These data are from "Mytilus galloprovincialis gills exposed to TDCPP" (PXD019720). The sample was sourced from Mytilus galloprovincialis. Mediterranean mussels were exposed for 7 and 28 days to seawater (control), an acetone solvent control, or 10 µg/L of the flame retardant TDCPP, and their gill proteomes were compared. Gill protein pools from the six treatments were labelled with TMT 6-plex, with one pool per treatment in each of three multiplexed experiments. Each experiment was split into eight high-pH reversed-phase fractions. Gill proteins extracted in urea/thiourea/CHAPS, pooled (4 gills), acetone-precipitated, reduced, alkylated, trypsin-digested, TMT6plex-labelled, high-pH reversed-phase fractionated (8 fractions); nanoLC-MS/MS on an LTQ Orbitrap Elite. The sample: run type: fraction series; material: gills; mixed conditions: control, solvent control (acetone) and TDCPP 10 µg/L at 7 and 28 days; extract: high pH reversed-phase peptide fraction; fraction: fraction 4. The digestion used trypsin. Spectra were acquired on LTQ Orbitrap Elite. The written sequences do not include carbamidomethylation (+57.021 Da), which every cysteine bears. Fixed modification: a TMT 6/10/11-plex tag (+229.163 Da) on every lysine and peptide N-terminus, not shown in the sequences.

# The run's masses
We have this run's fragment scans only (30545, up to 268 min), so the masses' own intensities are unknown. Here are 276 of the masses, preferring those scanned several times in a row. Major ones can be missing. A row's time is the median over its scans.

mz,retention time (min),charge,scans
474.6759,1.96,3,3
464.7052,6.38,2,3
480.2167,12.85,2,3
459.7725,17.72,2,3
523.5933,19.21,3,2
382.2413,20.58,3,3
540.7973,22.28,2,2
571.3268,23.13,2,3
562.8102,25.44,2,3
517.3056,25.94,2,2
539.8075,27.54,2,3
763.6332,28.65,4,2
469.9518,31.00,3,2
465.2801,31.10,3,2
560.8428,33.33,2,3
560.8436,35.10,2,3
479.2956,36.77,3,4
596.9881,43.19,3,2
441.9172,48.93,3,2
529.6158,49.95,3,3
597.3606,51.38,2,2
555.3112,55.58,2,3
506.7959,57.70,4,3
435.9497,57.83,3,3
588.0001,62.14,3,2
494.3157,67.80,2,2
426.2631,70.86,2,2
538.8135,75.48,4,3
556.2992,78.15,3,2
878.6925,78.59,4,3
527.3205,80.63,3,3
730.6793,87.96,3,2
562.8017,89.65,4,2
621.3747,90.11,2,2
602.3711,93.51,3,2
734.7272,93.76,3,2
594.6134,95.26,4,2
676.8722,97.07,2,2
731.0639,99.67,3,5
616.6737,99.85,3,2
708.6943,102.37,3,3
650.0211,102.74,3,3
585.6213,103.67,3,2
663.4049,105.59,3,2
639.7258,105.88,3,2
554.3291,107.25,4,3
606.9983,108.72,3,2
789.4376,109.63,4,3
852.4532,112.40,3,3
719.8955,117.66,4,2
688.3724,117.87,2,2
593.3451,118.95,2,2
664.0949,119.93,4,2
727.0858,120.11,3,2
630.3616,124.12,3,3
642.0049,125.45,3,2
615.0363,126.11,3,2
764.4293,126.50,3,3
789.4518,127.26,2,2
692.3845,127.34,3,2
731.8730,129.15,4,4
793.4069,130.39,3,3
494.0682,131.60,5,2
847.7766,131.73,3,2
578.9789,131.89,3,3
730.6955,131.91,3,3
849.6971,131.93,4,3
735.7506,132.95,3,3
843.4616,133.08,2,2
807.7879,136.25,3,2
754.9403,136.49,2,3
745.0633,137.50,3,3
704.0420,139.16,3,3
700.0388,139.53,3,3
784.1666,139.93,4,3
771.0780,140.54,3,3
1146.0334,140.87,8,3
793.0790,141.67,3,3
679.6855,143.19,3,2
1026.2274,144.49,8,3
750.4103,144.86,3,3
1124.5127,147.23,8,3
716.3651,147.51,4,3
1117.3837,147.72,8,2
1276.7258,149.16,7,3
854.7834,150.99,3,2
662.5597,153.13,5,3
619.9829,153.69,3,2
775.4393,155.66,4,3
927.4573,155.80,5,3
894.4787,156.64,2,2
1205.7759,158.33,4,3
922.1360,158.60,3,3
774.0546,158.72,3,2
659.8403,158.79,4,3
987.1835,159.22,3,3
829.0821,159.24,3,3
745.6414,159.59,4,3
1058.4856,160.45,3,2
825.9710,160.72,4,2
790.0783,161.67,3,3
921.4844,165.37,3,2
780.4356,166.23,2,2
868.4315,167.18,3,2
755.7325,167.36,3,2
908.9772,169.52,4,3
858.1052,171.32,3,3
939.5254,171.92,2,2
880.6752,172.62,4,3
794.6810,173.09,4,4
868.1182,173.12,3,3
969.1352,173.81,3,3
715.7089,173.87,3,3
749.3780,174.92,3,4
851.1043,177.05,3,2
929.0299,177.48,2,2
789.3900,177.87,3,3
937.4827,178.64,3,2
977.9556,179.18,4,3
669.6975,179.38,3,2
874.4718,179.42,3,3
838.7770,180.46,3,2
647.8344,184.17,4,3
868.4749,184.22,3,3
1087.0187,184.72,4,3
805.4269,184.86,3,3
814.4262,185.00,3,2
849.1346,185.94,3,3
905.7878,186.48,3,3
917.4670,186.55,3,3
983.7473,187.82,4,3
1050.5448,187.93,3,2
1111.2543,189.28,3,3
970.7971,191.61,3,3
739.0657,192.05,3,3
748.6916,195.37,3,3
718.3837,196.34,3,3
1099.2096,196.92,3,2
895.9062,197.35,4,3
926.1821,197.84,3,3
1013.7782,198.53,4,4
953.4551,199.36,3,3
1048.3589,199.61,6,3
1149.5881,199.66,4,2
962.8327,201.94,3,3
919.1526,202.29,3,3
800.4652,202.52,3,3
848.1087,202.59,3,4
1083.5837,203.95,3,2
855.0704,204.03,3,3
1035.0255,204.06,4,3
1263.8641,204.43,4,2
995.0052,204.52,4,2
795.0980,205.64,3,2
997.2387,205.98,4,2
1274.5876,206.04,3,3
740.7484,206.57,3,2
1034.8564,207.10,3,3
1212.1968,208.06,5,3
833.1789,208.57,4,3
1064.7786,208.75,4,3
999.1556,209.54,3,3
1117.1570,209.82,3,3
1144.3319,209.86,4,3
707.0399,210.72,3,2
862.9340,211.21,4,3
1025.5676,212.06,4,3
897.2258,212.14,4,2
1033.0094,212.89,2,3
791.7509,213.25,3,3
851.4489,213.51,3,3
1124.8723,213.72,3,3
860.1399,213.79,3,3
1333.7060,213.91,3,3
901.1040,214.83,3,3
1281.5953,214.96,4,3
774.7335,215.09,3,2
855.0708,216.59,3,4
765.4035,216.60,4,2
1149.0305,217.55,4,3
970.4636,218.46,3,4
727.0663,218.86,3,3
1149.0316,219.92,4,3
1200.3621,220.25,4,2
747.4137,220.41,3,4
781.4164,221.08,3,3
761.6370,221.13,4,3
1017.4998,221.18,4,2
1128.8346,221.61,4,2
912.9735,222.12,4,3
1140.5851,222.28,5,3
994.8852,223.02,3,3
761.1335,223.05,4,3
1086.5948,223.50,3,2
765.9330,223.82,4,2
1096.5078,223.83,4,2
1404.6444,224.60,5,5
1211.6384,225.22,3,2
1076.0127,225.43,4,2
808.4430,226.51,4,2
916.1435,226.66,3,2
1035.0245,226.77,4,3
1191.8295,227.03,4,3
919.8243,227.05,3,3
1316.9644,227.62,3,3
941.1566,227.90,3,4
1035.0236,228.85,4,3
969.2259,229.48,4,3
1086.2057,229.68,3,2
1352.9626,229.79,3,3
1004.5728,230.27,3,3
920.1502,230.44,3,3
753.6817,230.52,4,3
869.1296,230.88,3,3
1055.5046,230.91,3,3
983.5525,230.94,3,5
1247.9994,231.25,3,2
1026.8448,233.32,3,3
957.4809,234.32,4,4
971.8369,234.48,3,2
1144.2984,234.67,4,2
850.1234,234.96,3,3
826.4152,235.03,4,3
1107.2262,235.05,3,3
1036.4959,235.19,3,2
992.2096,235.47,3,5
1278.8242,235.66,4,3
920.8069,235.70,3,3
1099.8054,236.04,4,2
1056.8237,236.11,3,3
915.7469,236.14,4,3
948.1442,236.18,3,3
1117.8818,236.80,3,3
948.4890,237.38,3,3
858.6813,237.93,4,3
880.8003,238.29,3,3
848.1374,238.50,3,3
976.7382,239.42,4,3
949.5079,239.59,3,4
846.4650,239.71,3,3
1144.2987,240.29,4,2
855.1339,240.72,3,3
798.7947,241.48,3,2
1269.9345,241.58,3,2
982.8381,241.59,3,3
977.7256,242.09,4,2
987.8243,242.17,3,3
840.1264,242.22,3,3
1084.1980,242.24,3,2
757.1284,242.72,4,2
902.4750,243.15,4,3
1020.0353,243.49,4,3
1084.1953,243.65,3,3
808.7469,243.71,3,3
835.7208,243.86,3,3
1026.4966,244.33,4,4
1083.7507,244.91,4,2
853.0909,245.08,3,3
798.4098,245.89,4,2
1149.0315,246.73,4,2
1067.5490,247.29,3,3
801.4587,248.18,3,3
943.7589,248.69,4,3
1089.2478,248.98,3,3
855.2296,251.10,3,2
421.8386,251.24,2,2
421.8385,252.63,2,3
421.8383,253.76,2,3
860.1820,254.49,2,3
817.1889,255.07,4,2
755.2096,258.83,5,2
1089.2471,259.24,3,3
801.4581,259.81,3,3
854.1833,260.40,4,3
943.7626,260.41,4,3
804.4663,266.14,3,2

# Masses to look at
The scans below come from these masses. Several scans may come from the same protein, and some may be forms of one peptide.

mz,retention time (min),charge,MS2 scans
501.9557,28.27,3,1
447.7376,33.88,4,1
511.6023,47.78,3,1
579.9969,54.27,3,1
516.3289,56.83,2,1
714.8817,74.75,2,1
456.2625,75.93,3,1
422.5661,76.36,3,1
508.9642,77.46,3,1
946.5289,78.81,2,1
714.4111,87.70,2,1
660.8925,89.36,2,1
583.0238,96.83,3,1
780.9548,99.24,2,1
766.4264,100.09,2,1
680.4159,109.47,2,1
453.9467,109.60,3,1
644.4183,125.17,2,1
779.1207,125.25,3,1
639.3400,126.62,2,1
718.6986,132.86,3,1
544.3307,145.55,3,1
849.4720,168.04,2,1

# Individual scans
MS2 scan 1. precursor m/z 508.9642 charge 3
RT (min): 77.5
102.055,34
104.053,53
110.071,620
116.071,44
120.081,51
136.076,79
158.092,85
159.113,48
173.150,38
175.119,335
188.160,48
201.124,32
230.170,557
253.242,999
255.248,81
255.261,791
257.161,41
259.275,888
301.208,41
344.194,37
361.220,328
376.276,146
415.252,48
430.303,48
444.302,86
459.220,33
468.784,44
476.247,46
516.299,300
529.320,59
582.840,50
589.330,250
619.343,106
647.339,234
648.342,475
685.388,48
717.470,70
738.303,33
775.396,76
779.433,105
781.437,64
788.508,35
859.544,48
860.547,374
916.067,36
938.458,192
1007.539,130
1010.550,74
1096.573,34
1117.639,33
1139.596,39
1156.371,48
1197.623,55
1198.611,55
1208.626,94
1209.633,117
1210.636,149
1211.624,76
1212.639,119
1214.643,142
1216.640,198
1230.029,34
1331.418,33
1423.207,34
Candidate: KYADIDSVR
Assignment confidence: 99%
Could also be: none in contention
Fragment annotation: 175.119 (y1), 361.220 (y3), 476.247 (y4), 589.330 (y5), 775.396 (y7), 938.458 (y8), 468.784 (b4^2+), 582.840 (b6^2+), 158.092 (y1-17), 257.161 (y2-17), 344.194 (y3-17), 459.220 (y4-17), 136.076 (imm Y), 230.170 (tag ion)

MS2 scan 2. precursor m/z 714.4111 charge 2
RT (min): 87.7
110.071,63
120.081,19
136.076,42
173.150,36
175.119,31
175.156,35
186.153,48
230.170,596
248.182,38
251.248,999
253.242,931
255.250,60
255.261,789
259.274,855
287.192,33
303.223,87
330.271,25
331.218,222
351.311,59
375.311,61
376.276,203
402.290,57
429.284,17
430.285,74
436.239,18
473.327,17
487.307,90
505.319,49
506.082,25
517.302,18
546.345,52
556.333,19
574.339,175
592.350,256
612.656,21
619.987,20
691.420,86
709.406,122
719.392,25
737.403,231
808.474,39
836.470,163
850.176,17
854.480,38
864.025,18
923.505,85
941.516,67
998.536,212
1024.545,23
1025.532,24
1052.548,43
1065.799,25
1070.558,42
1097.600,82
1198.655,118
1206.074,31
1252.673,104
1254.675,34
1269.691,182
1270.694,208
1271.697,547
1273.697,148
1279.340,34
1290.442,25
Candidate: TVGSYVSEK
Assignment confidence: 99%
Could also be: none in contention
Fragment annotation: 376.276 (y1), 505.319 (y2), 592.350 (y3), 691.420 (y4), 854.480 (y5), 941.516 (y6), 998.536 (y7), 1097.600 (y8), 331.218 (b1), 430.285 (b2), 487.307 (b3), 574.339 (b4), 737.403 (b5), 836.470 (b6), 923.505 (b7), 1052.548 (b8), 556.333 (b4-18), 719.392 (b5-18), 303.223 (a1), 402.290 (a2), 546.345 (a4), 709.406 (a5), 808.474 (a6), 1024.545 (a8), 136.076 (imm Y), 230.170 (tag ion)

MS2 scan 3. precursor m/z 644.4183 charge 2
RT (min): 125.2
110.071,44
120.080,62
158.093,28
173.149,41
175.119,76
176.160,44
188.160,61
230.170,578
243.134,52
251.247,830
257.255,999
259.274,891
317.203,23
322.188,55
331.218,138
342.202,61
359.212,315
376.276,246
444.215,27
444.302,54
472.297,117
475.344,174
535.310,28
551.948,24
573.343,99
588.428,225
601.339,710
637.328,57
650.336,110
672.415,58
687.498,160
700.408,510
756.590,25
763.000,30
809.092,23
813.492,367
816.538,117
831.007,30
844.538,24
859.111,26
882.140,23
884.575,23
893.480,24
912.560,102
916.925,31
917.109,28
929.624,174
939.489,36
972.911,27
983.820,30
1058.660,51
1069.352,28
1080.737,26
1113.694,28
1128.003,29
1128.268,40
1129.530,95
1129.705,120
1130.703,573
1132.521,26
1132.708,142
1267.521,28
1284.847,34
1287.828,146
Candidate: ELEVIVK
Assignment confidence: 90%
Could also be: none in contention
Fragment annotation: 376.276 (y1), 475.344 (y2), 588.428 (y3), 687.498 (y4), 816.538 (y5), 929.624 (y6), 359.212 (b1), 472.297 (b2), 601.339 (b3), 700.408 (b4), 813.492 (b5), 912.560 (b6), 331.218 (a1), 444.302 (a2), 573.343 (a3), 672.415 (a4), 1287.828 (prec), 342.202 (internal LEV), 230.170 (tag ion)

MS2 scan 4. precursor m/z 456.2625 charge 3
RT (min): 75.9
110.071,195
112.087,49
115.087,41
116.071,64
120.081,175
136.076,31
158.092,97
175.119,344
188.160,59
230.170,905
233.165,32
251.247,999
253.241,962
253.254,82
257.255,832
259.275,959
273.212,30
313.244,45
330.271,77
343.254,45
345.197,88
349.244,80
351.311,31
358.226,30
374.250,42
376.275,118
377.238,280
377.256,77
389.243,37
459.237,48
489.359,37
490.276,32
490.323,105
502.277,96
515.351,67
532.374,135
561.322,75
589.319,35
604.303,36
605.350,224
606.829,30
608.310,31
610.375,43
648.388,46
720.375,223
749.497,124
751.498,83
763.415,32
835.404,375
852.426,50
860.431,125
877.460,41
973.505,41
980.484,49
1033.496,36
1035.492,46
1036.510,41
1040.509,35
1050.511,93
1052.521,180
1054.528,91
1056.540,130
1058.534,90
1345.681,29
Candidate: FIDDDKR
Assignment confidence: 99%
Could also be: none in contention
Fragment annotation: 175.119 (y1), 532.374 (y2), 877.460 (y5), 377.238 (b1), 490.323 (b2), 605.350 (b3), 720.375 (b4), 835.404 (b5), 158.092 (y1-17), 515.351 (y2-17), 860.431 (y5-17), 349.244 (a1), 112.087 (imm R-17), 120.081 (imm F), 230.170 (tag ion)

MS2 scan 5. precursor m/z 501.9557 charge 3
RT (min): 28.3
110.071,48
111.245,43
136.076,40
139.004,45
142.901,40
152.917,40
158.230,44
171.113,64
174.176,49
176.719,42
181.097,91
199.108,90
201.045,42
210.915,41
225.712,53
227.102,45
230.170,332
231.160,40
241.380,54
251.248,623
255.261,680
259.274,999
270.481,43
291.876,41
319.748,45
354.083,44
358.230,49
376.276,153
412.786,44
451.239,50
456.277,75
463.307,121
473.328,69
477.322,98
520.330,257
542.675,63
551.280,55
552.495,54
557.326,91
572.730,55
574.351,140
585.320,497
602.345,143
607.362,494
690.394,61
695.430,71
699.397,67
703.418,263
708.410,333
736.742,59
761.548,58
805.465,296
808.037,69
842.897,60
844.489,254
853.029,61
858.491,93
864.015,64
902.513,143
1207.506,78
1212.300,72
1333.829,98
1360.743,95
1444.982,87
Candidate: RSEPPTSGSK
Assignment confidence: 99%
Could also be: none in contention
Fragment annotation: 376.276 (y1), 463.307 (y2), 520.330 (y3), 607.362 (y4), 708.410 (y5), 805.465 (y6), 902.513 (y7), 602.345 (b3), 699.397 (b4), 690.394 (y5-18), 551.280 (y9-17^2+), 456.277 (b2-17), 585.320 (b3-17), 574.351 (a3), 230.170 (tag ion)

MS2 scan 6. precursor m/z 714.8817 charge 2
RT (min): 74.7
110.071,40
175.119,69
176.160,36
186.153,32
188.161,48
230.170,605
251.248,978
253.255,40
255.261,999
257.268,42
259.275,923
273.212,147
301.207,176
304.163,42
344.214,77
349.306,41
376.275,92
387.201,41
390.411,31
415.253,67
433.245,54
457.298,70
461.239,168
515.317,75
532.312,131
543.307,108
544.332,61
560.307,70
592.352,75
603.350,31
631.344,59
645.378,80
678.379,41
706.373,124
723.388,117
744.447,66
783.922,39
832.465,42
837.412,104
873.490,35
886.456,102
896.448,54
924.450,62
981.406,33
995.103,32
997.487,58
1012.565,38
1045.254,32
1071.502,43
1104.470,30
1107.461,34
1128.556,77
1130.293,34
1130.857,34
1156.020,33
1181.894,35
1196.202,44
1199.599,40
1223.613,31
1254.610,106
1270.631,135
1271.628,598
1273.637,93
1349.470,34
Candidate: ANQYMSEK
Assignment confidence: 99%
Could also be: none in contention
Fragment annotation: 376.275 (y1), 592.352 (y3), 723.388 (y4), 886.456 (y5), 1128.556 (y7), 301.207 (b1), 415.253 (b2), 543.307 (b3), 706.373 (b4), 837.412 (b5), 924.450 (b6), 997.487 (y6-17), 273.212 (a1), 515.317 (a3), 678.379 (a4), 896.448 (a6), 230.170 (tag ion)

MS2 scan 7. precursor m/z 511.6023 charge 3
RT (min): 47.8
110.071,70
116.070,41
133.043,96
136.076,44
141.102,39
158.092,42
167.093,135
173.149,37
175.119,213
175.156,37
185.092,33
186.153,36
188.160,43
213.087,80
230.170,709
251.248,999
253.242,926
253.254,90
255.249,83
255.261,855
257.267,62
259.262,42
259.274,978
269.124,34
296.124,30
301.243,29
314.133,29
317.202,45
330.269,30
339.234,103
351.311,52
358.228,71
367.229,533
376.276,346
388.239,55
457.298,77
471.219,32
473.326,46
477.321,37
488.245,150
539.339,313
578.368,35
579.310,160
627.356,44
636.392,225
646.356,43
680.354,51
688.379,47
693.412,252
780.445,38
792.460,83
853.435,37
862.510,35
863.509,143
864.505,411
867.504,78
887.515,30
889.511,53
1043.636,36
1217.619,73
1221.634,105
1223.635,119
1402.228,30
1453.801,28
Candidate: HPDTCGPYK
Assignment confidence: 99%
Could also be: none in contention
Fragment annotation: 376.276 (y1), 539.339 (y2), 636.392 (y3), 693.412 (y4), 367.229 (b1), 579.310 (b3), 680.354 (b4), 339.234 (a1), 296.124 (internal PDT-18), 314.133 (internal PDT), 110.071 (imm H), 133.043 (imm C(cam)), 136.076 (imm Y), 230.170 (tag ion)

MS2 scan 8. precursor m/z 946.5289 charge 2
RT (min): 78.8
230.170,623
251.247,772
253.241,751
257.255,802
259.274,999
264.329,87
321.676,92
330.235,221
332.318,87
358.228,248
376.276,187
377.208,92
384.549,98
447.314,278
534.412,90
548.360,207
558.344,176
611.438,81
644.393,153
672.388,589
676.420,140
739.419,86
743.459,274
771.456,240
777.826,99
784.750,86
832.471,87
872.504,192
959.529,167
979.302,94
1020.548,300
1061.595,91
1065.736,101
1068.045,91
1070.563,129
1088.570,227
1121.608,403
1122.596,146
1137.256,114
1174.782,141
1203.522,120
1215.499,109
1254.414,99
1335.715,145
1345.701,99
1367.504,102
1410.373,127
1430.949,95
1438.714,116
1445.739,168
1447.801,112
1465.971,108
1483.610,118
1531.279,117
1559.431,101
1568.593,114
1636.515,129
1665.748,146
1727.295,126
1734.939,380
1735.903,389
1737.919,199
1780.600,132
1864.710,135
Candidate: QSLNVTSEQQTAK
Assignment confidence: 99%
Could also be: none in contention
Fragment annotation: 376.276 (y1), 447.314 (y2), 548.360 (y3), 676.420 (y4), 1020.548 (y7), 1121.608 (y8), 1447.801 (y11), 358.228 (b1), 558.344 (b3), 672.388 (b4), 771.456 (b5), 872.504 (b6), 959.529 (b7), 1088.570 (b8), 1445.739 (b11), 1070.563 (b8-18), 330.235 (a1), 644.393 (a4), 743.459 (a5), 230.170 (tag ion)

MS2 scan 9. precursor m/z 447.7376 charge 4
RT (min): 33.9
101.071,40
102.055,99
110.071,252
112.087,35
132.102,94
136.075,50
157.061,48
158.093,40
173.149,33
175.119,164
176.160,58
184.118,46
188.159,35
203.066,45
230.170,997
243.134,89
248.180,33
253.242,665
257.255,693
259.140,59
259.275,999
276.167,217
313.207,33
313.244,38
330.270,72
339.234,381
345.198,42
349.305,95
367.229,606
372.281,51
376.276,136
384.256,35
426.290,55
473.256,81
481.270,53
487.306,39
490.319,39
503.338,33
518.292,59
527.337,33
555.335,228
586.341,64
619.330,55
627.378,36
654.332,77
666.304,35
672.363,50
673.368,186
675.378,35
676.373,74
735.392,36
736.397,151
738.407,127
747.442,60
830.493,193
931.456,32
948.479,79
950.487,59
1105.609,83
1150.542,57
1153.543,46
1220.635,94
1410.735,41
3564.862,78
Candidate: HNSDSDRKEEL
Assignment confidence: 99%
Could also be: none in contention
Fragment annotation: 132.102 (y1), 747.442 (y4), 1105.609 (y7), 1220.635 (y8), 654.332 (y9^2+), 367.229 (b1), 184.118 (b1^2+), 481.270 (b2), 243.134 (y2-18), 666.304 (b4-17), 339.234 (a1), 102.055 (imm E), 110.071 (imm H), 112.087 (imm R-17), 230.170 (tag ion)

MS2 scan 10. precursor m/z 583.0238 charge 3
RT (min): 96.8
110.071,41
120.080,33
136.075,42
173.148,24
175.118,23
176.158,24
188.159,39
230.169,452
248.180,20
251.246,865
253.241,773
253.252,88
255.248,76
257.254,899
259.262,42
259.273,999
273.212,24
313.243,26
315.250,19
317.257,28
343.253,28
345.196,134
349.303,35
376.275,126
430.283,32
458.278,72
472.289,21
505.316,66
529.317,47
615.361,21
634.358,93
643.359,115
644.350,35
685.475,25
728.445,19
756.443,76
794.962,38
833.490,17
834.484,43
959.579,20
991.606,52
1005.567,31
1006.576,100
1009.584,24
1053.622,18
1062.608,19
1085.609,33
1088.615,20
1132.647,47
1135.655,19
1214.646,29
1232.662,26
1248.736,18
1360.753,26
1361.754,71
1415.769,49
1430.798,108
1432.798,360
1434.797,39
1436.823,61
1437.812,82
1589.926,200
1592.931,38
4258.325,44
Candidate: DLANIKEEK
Assignment confidence: 90%
Could also be: none in contention
Fragment annotation: 376.275 (y1), 505.316 (y2), 634.358 (y3), 345.196 (b1), 458.278 (b2), 529.317 (b3), 643.359 (b4), 756.443 (b5), 430.283 (a2), 615.361 (a4), 728.445 (a5), 230.169 (tag ion)

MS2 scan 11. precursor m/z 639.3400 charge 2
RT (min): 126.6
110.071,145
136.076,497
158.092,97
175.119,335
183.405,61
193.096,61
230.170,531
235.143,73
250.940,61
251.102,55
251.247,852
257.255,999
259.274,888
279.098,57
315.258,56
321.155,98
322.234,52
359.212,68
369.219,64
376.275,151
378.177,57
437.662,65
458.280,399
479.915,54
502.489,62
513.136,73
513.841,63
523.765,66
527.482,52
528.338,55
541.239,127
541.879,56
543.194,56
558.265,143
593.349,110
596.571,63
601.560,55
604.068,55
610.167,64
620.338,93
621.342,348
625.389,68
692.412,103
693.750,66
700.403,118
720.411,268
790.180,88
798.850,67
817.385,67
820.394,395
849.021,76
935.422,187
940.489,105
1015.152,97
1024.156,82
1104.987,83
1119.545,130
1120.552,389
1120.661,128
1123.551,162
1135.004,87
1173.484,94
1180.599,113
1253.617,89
Candidate: LDYVYGYR
Assignment confidence: 99%
Could also be: none in contention
Fragment annotation: 175.119 (y1), 558.265 (y4), 820.394 (y6), 935.422 (y7), 458.280 (b2), 621.342 (b3), 720.411 (b4), 940.489 (b6), 158.092 (y1-17), 321.155 (y2-17), 378.177 (y3-17), 541.239 (y4-17), 315.258 (a1), 593.349 (a3), 692.412 (a4), 136.076 (imm Y), 230.170 (tag ion)

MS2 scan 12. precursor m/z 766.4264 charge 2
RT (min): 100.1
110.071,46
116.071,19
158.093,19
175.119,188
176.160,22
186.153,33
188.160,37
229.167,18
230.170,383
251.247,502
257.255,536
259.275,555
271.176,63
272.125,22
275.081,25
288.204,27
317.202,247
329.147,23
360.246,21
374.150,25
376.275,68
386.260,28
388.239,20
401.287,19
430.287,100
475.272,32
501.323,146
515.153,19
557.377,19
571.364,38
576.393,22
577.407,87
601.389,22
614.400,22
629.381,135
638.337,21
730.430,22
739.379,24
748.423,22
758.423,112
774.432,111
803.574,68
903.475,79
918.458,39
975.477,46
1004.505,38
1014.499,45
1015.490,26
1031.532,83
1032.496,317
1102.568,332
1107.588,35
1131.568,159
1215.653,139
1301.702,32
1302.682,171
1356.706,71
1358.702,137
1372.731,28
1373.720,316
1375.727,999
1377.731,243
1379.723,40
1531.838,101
Candidate: SIAQECGGVIIR
Assignment confidence: 99%
Could also be: none in contention
Fragment annotation: 175.119 (y1), 288.204 (y2), 401.287 (y3), 557.377 (y5), 614.400 (y6), 774.432 (y7), 903.475 (y8), 1031.532 (y9), 1102.568 (y10), 1215.653 (y11), 317.202 (b1), 430.287 (b2), 501.323 (b3), 629.381 (b4), 758.423 (b5), 918.458 (b6), 975.477 (b7), 1032.496 (b8), 1131.568 (b9), 158.093 (y1-17), 271.176 (y2-17), 601.389 (a4), 730.430 (a5), 1004.505 (a8), 1531.838 (prec), 275.081 (internal CGG), 329.147 (internal AQE), 374.150 (internal CGGV), 230.170 (tag ion)

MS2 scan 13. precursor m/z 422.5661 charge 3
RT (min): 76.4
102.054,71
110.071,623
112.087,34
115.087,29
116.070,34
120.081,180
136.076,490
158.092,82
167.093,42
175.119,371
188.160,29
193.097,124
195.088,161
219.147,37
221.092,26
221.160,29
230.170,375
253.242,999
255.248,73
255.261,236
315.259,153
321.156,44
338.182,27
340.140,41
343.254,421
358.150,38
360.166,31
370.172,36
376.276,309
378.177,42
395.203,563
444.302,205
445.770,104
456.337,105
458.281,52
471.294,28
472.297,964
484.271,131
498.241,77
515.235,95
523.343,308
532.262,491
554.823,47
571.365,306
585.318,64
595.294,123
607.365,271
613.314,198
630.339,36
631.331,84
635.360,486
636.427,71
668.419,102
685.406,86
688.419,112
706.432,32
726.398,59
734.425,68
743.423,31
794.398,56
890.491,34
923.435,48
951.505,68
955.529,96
Candidate: LEYVHGYR
Assignment confidence: 99%
Could also be: none in contention
Fragment annotation: 175.119 (y1), 338.182 (y2), 395.203 (y3), 532.262 (y4), 631.331 (y5), 794.398 (y6), 923.435 (y7), 343.254 (b1), 472.297 (b2), 635.360 (b3), 734.425 (b4), 158.092 (y1-17), 321.156 (y2-17), 378.177 (y3-17), 515.235 (y4-17), 315.259 (a1), 444.302 (a2), 607.365 (a3), 706.432 (a4), 167.093 (internal HG-28), 193.097 (internal GY-28), 195.088 (internal HG), 221.092 (internal GY), 358.150 (internal HGY), 102.054 (imm E), 110.071 (imm H), 112.087 (imm R-17), 136.076 (imm Y), 230.170 (tag ion)

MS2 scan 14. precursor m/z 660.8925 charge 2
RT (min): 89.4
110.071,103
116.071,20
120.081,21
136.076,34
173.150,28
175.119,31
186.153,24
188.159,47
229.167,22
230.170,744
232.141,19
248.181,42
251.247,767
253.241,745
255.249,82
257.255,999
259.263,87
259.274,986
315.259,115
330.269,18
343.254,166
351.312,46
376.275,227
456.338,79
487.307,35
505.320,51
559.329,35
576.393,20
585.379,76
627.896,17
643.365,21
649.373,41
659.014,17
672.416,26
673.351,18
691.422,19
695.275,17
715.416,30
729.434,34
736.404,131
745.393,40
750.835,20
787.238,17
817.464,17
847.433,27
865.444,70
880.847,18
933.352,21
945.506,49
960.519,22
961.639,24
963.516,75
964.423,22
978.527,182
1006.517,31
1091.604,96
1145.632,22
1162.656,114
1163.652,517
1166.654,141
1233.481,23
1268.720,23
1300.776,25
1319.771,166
Candidate: LLESGSEK
Assignment confidence: 99%
Could also be: none in contention
Fragment annotation: 376.275 (y1), 505.320 (y2), 649.373 (y4), 736.404 (y5), 865.444 (y6), 978.527 (y7), 343.254 (b1), 456.338 (b2), 585.379 (b3), 672.416 (b4), 729.434 (b5), 945.506 (b7), 487.307 (y2-18), 847.433 (y6-18), 960.519 (y7-18), 315.259 (a1), 230.170 (tag ion)

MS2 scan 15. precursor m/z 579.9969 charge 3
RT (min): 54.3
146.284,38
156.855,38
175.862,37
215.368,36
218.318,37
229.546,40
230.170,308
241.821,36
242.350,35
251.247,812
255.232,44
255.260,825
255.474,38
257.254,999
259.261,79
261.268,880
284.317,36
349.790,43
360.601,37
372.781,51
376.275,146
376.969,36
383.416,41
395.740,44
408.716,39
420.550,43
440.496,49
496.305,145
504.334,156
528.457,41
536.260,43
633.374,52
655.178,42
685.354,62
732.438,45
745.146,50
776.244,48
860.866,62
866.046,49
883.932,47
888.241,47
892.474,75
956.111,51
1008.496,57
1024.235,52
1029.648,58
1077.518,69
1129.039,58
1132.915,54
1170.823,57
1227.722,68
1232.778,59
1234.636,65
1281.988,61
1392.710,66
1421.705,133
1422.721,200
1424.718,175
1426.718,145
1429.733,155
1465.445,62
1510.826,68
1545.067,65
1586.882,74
Candidate: GSKDCVEGAK
Assignment confidence: 90%
Could also be: none in contention
Fragment annotation: 376.275 (y1), 504.334 (y3), 633.374 (y4), 732.438 (y5), 892.474 (y6), 1234.636 (b7), 230.170 (tag ion)

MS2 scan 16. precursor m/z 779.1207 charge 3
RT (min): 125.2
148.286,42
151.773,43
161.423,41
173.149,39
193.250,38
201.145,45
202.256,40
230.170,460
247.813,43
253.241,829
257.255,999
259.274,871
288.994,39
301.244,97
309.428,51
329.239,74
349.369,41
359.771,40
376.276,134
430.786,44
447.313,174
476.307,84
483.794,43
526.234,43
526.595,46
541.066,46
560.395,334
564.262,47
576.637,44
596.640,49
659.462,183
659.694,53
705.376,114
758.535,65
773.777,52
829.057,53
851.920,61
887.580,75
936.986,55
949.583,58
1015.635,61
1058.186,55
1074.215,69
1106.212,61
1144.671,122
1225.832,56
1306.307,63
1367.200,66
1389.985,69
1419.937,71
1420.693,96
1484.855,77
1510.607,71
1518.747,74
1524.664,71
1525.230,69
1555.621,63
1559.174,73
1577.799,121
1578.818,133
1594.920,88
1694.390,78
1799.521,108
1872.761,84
Candidate: VFNDKEEQEVVIAK
Assignment confidence: 99%
Could also be: none in contention
Fragment annotation: 376.276 (y1), 447.313 (y2), 560.395 (y3), 659.462 (y4), 758.535 (y5), 887.580 (y6), 1015.635 (y7), 1144.671 (y8), 329.239 (b1), 476.307 (b2), 705.376 (b4), 301.244 (a1), 230.170 (tag ion)

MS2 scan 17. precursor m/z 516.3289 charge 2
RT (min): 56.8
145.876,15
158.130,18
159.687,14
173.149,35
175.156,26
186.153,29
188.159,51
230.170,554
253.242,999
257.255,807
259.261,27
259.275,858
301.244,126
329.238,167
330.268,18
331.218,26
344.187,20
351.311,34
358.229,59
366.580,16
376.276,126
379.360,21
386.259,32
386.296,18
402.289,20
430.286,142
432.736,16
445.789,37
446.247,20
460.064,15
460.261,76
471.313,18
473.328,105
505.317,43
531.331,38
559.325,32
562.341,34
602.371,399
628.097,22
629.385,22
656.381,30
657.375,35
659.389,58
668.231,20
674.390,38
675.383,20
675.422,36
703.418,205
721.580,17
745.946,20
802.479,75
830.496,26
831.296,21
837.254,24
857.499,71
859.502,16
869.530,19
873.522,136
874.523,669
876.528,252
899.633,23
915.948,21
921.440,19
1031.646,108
Candidate: unidentified

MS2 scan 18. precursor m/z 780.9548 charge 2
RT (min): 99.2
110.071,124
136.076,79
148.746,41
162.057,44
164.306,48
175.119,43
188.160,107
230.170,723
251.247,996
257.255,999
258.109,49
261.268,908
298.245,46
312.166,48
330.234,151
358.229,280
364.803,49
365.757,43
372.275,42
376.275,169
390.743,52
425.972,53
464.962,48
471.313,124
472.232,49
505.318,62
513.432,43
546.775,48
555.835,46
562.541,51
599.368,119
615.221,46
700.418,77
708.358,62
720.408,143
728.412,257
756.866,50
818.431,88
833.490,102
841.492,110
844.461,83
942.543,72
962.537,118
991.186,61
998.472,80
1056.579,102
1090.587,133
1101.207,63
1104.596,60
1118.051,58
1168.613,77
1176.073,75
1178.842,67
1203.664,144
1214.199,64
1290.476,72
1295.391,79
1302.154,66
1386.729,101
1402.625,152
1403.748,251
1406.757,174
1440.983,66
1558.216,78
Candidate: QLQELTNEK
Assignment confidence: 99%
Could also be: none in contention
Fragment annotation: 376.275 (y1), 505.318 (y2), 720.408 (y4), 833.490 (y5), 962.537 (y6), 1090.587 (y7), 1203.664 (y8), 358.229 (b1), 471.313 (b2), 599.368 (b3), 728.412 (b4), 841.492 (b5), 942.543 (b6), 1056.579 (b7), 1168.613 (b8-17), 330.234 (a1), 700.418 (a4), 230.170 (tag ion)

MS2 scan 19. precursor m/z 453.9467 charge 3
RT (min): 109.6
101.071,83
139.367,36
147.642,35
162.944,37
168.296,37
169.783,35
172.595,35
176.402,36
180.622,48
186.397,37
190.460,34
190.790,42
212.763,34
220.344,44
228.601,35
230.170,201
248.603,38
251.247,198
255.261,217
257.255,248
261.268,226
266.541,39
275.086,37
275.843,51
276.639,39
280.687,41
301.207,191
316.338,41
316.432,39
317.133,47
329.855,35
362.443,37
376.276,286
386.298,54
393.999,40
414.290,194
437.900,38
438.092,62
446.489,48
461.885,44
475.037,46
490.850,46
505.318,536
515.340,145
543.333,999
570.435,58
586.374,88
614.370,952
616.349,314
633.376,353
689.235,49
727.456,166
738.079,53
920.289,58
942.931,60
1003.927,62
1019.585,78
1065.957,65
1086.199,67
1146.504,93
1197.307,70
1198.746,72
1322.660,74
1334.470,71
Candidate: ALEALQEK
Assignment confidence: 99%
Could also be: none in contention
Fragment annotation: 376.276 (y1), 505.318 (y2), 633.376 (y3), 301.207 (b1), 414.290 (b2), 543.333 (b3), 614.370 (b4), 727.456 (b5), 616.349 (y3-17), 386.298 (a2), 515.340 (a3), 586.374 (a4), 101.071 (imm Q), 230.170 (tag ion)

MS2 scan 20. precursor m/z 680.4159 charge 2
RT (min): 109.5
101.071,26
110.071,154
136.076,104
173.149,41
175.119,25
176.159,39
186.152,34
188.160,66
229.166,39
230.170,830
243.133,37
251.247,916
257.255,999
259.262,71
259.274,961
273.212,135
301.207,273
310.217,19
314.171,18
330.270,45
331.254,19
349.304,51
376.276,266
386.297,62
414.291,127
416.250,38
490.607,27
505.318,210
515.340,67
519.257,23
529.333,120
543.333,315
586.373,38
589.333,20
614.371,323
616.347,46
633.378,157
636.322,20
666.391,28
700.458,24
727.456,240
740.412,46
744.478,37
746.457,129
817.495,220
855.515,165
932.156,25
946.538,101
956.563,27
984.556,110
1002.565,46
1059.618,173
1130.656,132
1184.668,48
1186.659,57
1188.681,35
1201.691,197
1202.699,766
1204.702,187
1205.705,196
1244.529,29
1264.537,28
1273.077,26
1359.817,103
The same neutral mass as scan 19, at another charge and at about the same time. Shared peaks include scan 19's b1, b2, b3, b4, b5, y1, y2 and y3.
Candidate: ALEALQEK
Assignment confidence: 99%
Could also be: none in contention
Fragment annotation: 376.276 (y1), 505.318 (y2), 633.378 (y3), 746.457 (y4), 817.495 (y5), 946.538 (y6), 1059.618 (y7), 301.207 (b1), 414.291 (b2), 543.333 (b3), 614.371 (b4), 727.456 (b5), 855.515 (b6), 984.556 (b7), 616.347 (y3-17), 273.212 (a1), 386.297 (a2), 515.340 (a3), 586.373 (a4), 956.563 (a7), 1359.817 (prec), 314.171 (internal LEA), 101.071 (imm Q), 230.170 (tag ion)

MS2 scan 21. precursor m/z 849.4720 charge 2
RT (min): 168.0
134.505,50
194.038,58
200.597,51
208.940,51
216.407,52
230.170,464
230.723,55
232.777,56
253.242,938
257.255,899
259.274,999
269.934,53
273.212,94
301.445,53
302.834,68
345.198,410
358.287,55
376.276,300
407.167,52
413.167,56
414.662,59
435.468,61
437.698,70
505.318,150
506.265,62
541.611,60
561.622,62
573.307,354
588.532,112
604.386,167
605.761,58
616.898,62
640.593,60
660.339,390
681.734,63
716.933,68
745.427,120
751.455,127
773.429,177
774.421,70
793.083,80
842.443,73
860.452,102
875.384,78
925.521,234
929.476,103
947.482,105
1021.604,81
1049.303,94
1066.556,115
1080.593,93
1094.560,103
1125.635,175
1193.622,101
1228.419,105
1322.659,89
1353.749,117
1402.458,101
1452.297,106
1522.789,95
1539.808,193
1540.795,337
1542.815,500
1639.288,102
Candidate: DLDSLSSFVEK
Assignment confidence: 99%
Could also be: none in contention
Fragment annotation: 376.276 (y1), 505.318 (y2), 604.386 (y3), 751.455 (y4), 925.521 (y6), 1125.635 (y8), 1353.749 (y10), 345.198 (b1), 573.307 (b3), 660.339 (b4), 773.429 (b5), 860.452 (b6), 947.482 (b7), 1094.560 (b8), 1193.622 (b9), 1322.659 (b10), 842.443 (b6-18), 929.476 (b7-18), 745.427 (a5), 1066.556 (a8), 230.170 (tag ion)

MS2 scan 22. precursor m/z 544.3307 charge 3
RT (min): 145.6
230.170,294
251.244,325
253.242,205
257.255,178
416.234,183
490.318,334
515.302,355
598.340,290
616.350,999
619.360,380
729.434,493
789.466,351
Candidate: DAVTIIGLENK
Assignment confidence: 99%
Could also be: none in contention
Fragment annotation: 490.318 (y2), 619.360 (y3), 789.466 (y5), 416.234 (b2), 515.302 (b3), 616.350 (b4), 729.434 (b5), 598.340 (b4-18), 230.170 (tag ion)

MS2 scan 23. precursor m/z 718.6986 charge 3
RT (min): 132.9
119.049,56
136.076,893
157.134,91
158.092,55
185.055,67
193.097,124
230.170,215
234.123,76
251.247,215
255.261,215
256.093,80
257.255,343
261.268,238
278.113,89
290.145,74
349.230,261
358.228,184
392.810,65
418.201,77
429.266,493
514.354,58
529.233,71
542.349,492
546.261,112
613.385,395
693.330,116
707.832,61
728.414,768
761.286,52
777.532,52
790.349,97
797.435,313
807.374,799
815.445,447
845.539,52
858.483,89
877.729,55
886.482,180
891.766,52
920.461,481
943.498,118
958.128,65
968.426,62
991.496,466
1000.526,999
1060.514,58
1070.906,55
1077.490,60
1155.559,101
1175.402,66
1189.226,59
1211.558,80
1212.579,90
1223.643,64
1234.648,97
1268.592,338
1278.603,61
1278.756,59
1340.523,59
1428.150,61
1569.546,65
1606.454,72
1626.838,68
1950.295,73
Candidate: QALADSAGGYAINFQQDR
Assignment confidence: 99%
Could also be: none in contention
Fragment annotation: 290.145 (y2), 418.201 (y3), 546.261 (y4), 693.330 (y5), 807.374 (y6), 920.461 (y7), 991.496 (y8), 1268.592 (y11), 358.228 (b1), 429.266 (b2), 542.349 (b3), 613.385 (b4), 728.414 (b5), 815.445 (b6), 886.482 (b7), 943.498 (b8), 1000.526 (b9), 158.092 (y1-17), 529.233 (y4-17), 790.349 (y6-17), 797.435 (b6-18), 514.354 (a3), 858.483 (a7), 278.113 (internal GGY), 136.076 (imm Y), 230.170 (tag ion)

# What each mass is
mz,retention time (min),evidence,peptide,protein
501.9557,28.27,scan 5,RSEPPTSGSK,Echinoderm microtubule-associated protein-like 6 (A0A8B6BJR3)
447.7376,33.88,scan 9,HNSDSDRKEEL,Thioredoxin domain-containing protein 5 (A0A8B6BT38)
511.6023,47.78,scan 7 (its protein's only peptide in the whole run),HPDTCGPYK,Phosphoglucomutase / phosphopentomutase (A0A8B6C4A8) (rests on one peptide)
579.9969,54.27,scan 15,GSKDCVEGAK,K Homology domain-containing protein (A0A8B6CAW3)
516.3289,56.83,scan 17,no label,-
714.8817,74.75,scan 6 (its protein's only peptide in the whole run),ANQYMSEK,Endophilin-A (A0A8B6HC05) (rests on one peptide)
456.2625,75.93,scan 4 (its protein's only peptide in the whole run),FIDDDKR,Calponin-homology (CH) domain-containing protein (A0A8B6DES3) (rests on one peptide)
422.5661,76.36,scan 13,LEYVHGYR,Echinoderm microtubule-associated protein-like 6 (A0A8B6BJR3)
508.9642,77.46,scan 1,KYADIDSVR,Thioredoxin domain-containing protein 5 (A0A8B6BT38)
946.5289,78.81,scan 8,QSLNVTSEQQTAK,F-actin-capping protein subunit alpha (A0A8B6DYJ0)
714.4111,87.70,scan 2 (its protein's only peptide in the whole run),TVGSYVSEK,DUF4476 domain-containing protein (A0A8B6H7A5) (rests on one peptide)
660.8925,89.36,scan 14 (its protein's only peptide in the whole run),LLESGSEK,non-specific serine/threonine protein kinase (A0A8B6HK51) (rests on one peptide)
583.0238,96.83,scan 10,DLANIKEEK,K Homology domain-containing protein (A0A8B6CAW3)
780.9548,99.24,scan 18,QLQELTNEK,K Homology domain-containing protein (A0A8B6CAW3)
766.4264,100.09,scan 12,SIAQECGGVIIR,K Homology domain-containing protein (A0A8B6CAW3)
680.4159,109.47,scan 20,ALEALQEK,K Homology domain-containing protein (A0A8B6CAW3)
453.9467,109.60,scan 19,ALEALQEK,K Homology domain-containing protein (A0A8B6CAW3)
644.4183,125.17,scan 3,ELEVIVK,K Homology domain-containing protein (A0A8B6CAW3)
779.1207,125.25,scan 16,VFNDKEEQEVVIAK,Thioredoxin domain-containing protein 5 (A0A8B6BT38)
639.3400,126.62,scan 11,LDYVYGYR,Echinoderm microtubule-associated protein-like 6 (A0A8B6BJR3)
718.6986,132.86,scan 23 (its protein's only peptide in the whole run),QALADSAGGYAINFQQDR,Galectin (A0A8B6G7F6) (rests on one peptide)
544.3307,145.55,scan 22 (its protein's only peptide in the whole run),DAVTIIGLENK,Sushi domain-containing protein (A0A8B6FV33) (rests on one peptide)
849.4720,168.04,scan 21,DLDSLSSFVEK,Thioredoxin domain-containing protein 5 (A0A8B6BT38)

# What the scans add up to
- Scans 1, 9, 16 and 21: 4 peptides of Thioredoxin domain-containing protein 5 (MGAL_10B041593, A0A8B6BT38). These scans cover residues 69-82, 323-331 and 496-517 of its 517 residues.
- Scans 3, 10, 12, 15, 18, 19 and 20: 6 peptides of K Homology domain-containing protein (MGAL_10B007732, A0A8B6CAW3). These scans cover residues 413-419, 639-647, 668-679, 705-713, 841-850 and 1028-1035 of its 1268 residues.
- Scans 5, 11 and 13: 3 peptides of Echinoderm microtubule-associated protein-like 6 (MGAL_10B049191, A0A8B6BJR3). These scans cover residues 557-564, 1225-1234 and 1246-1253 of its 1720 residues.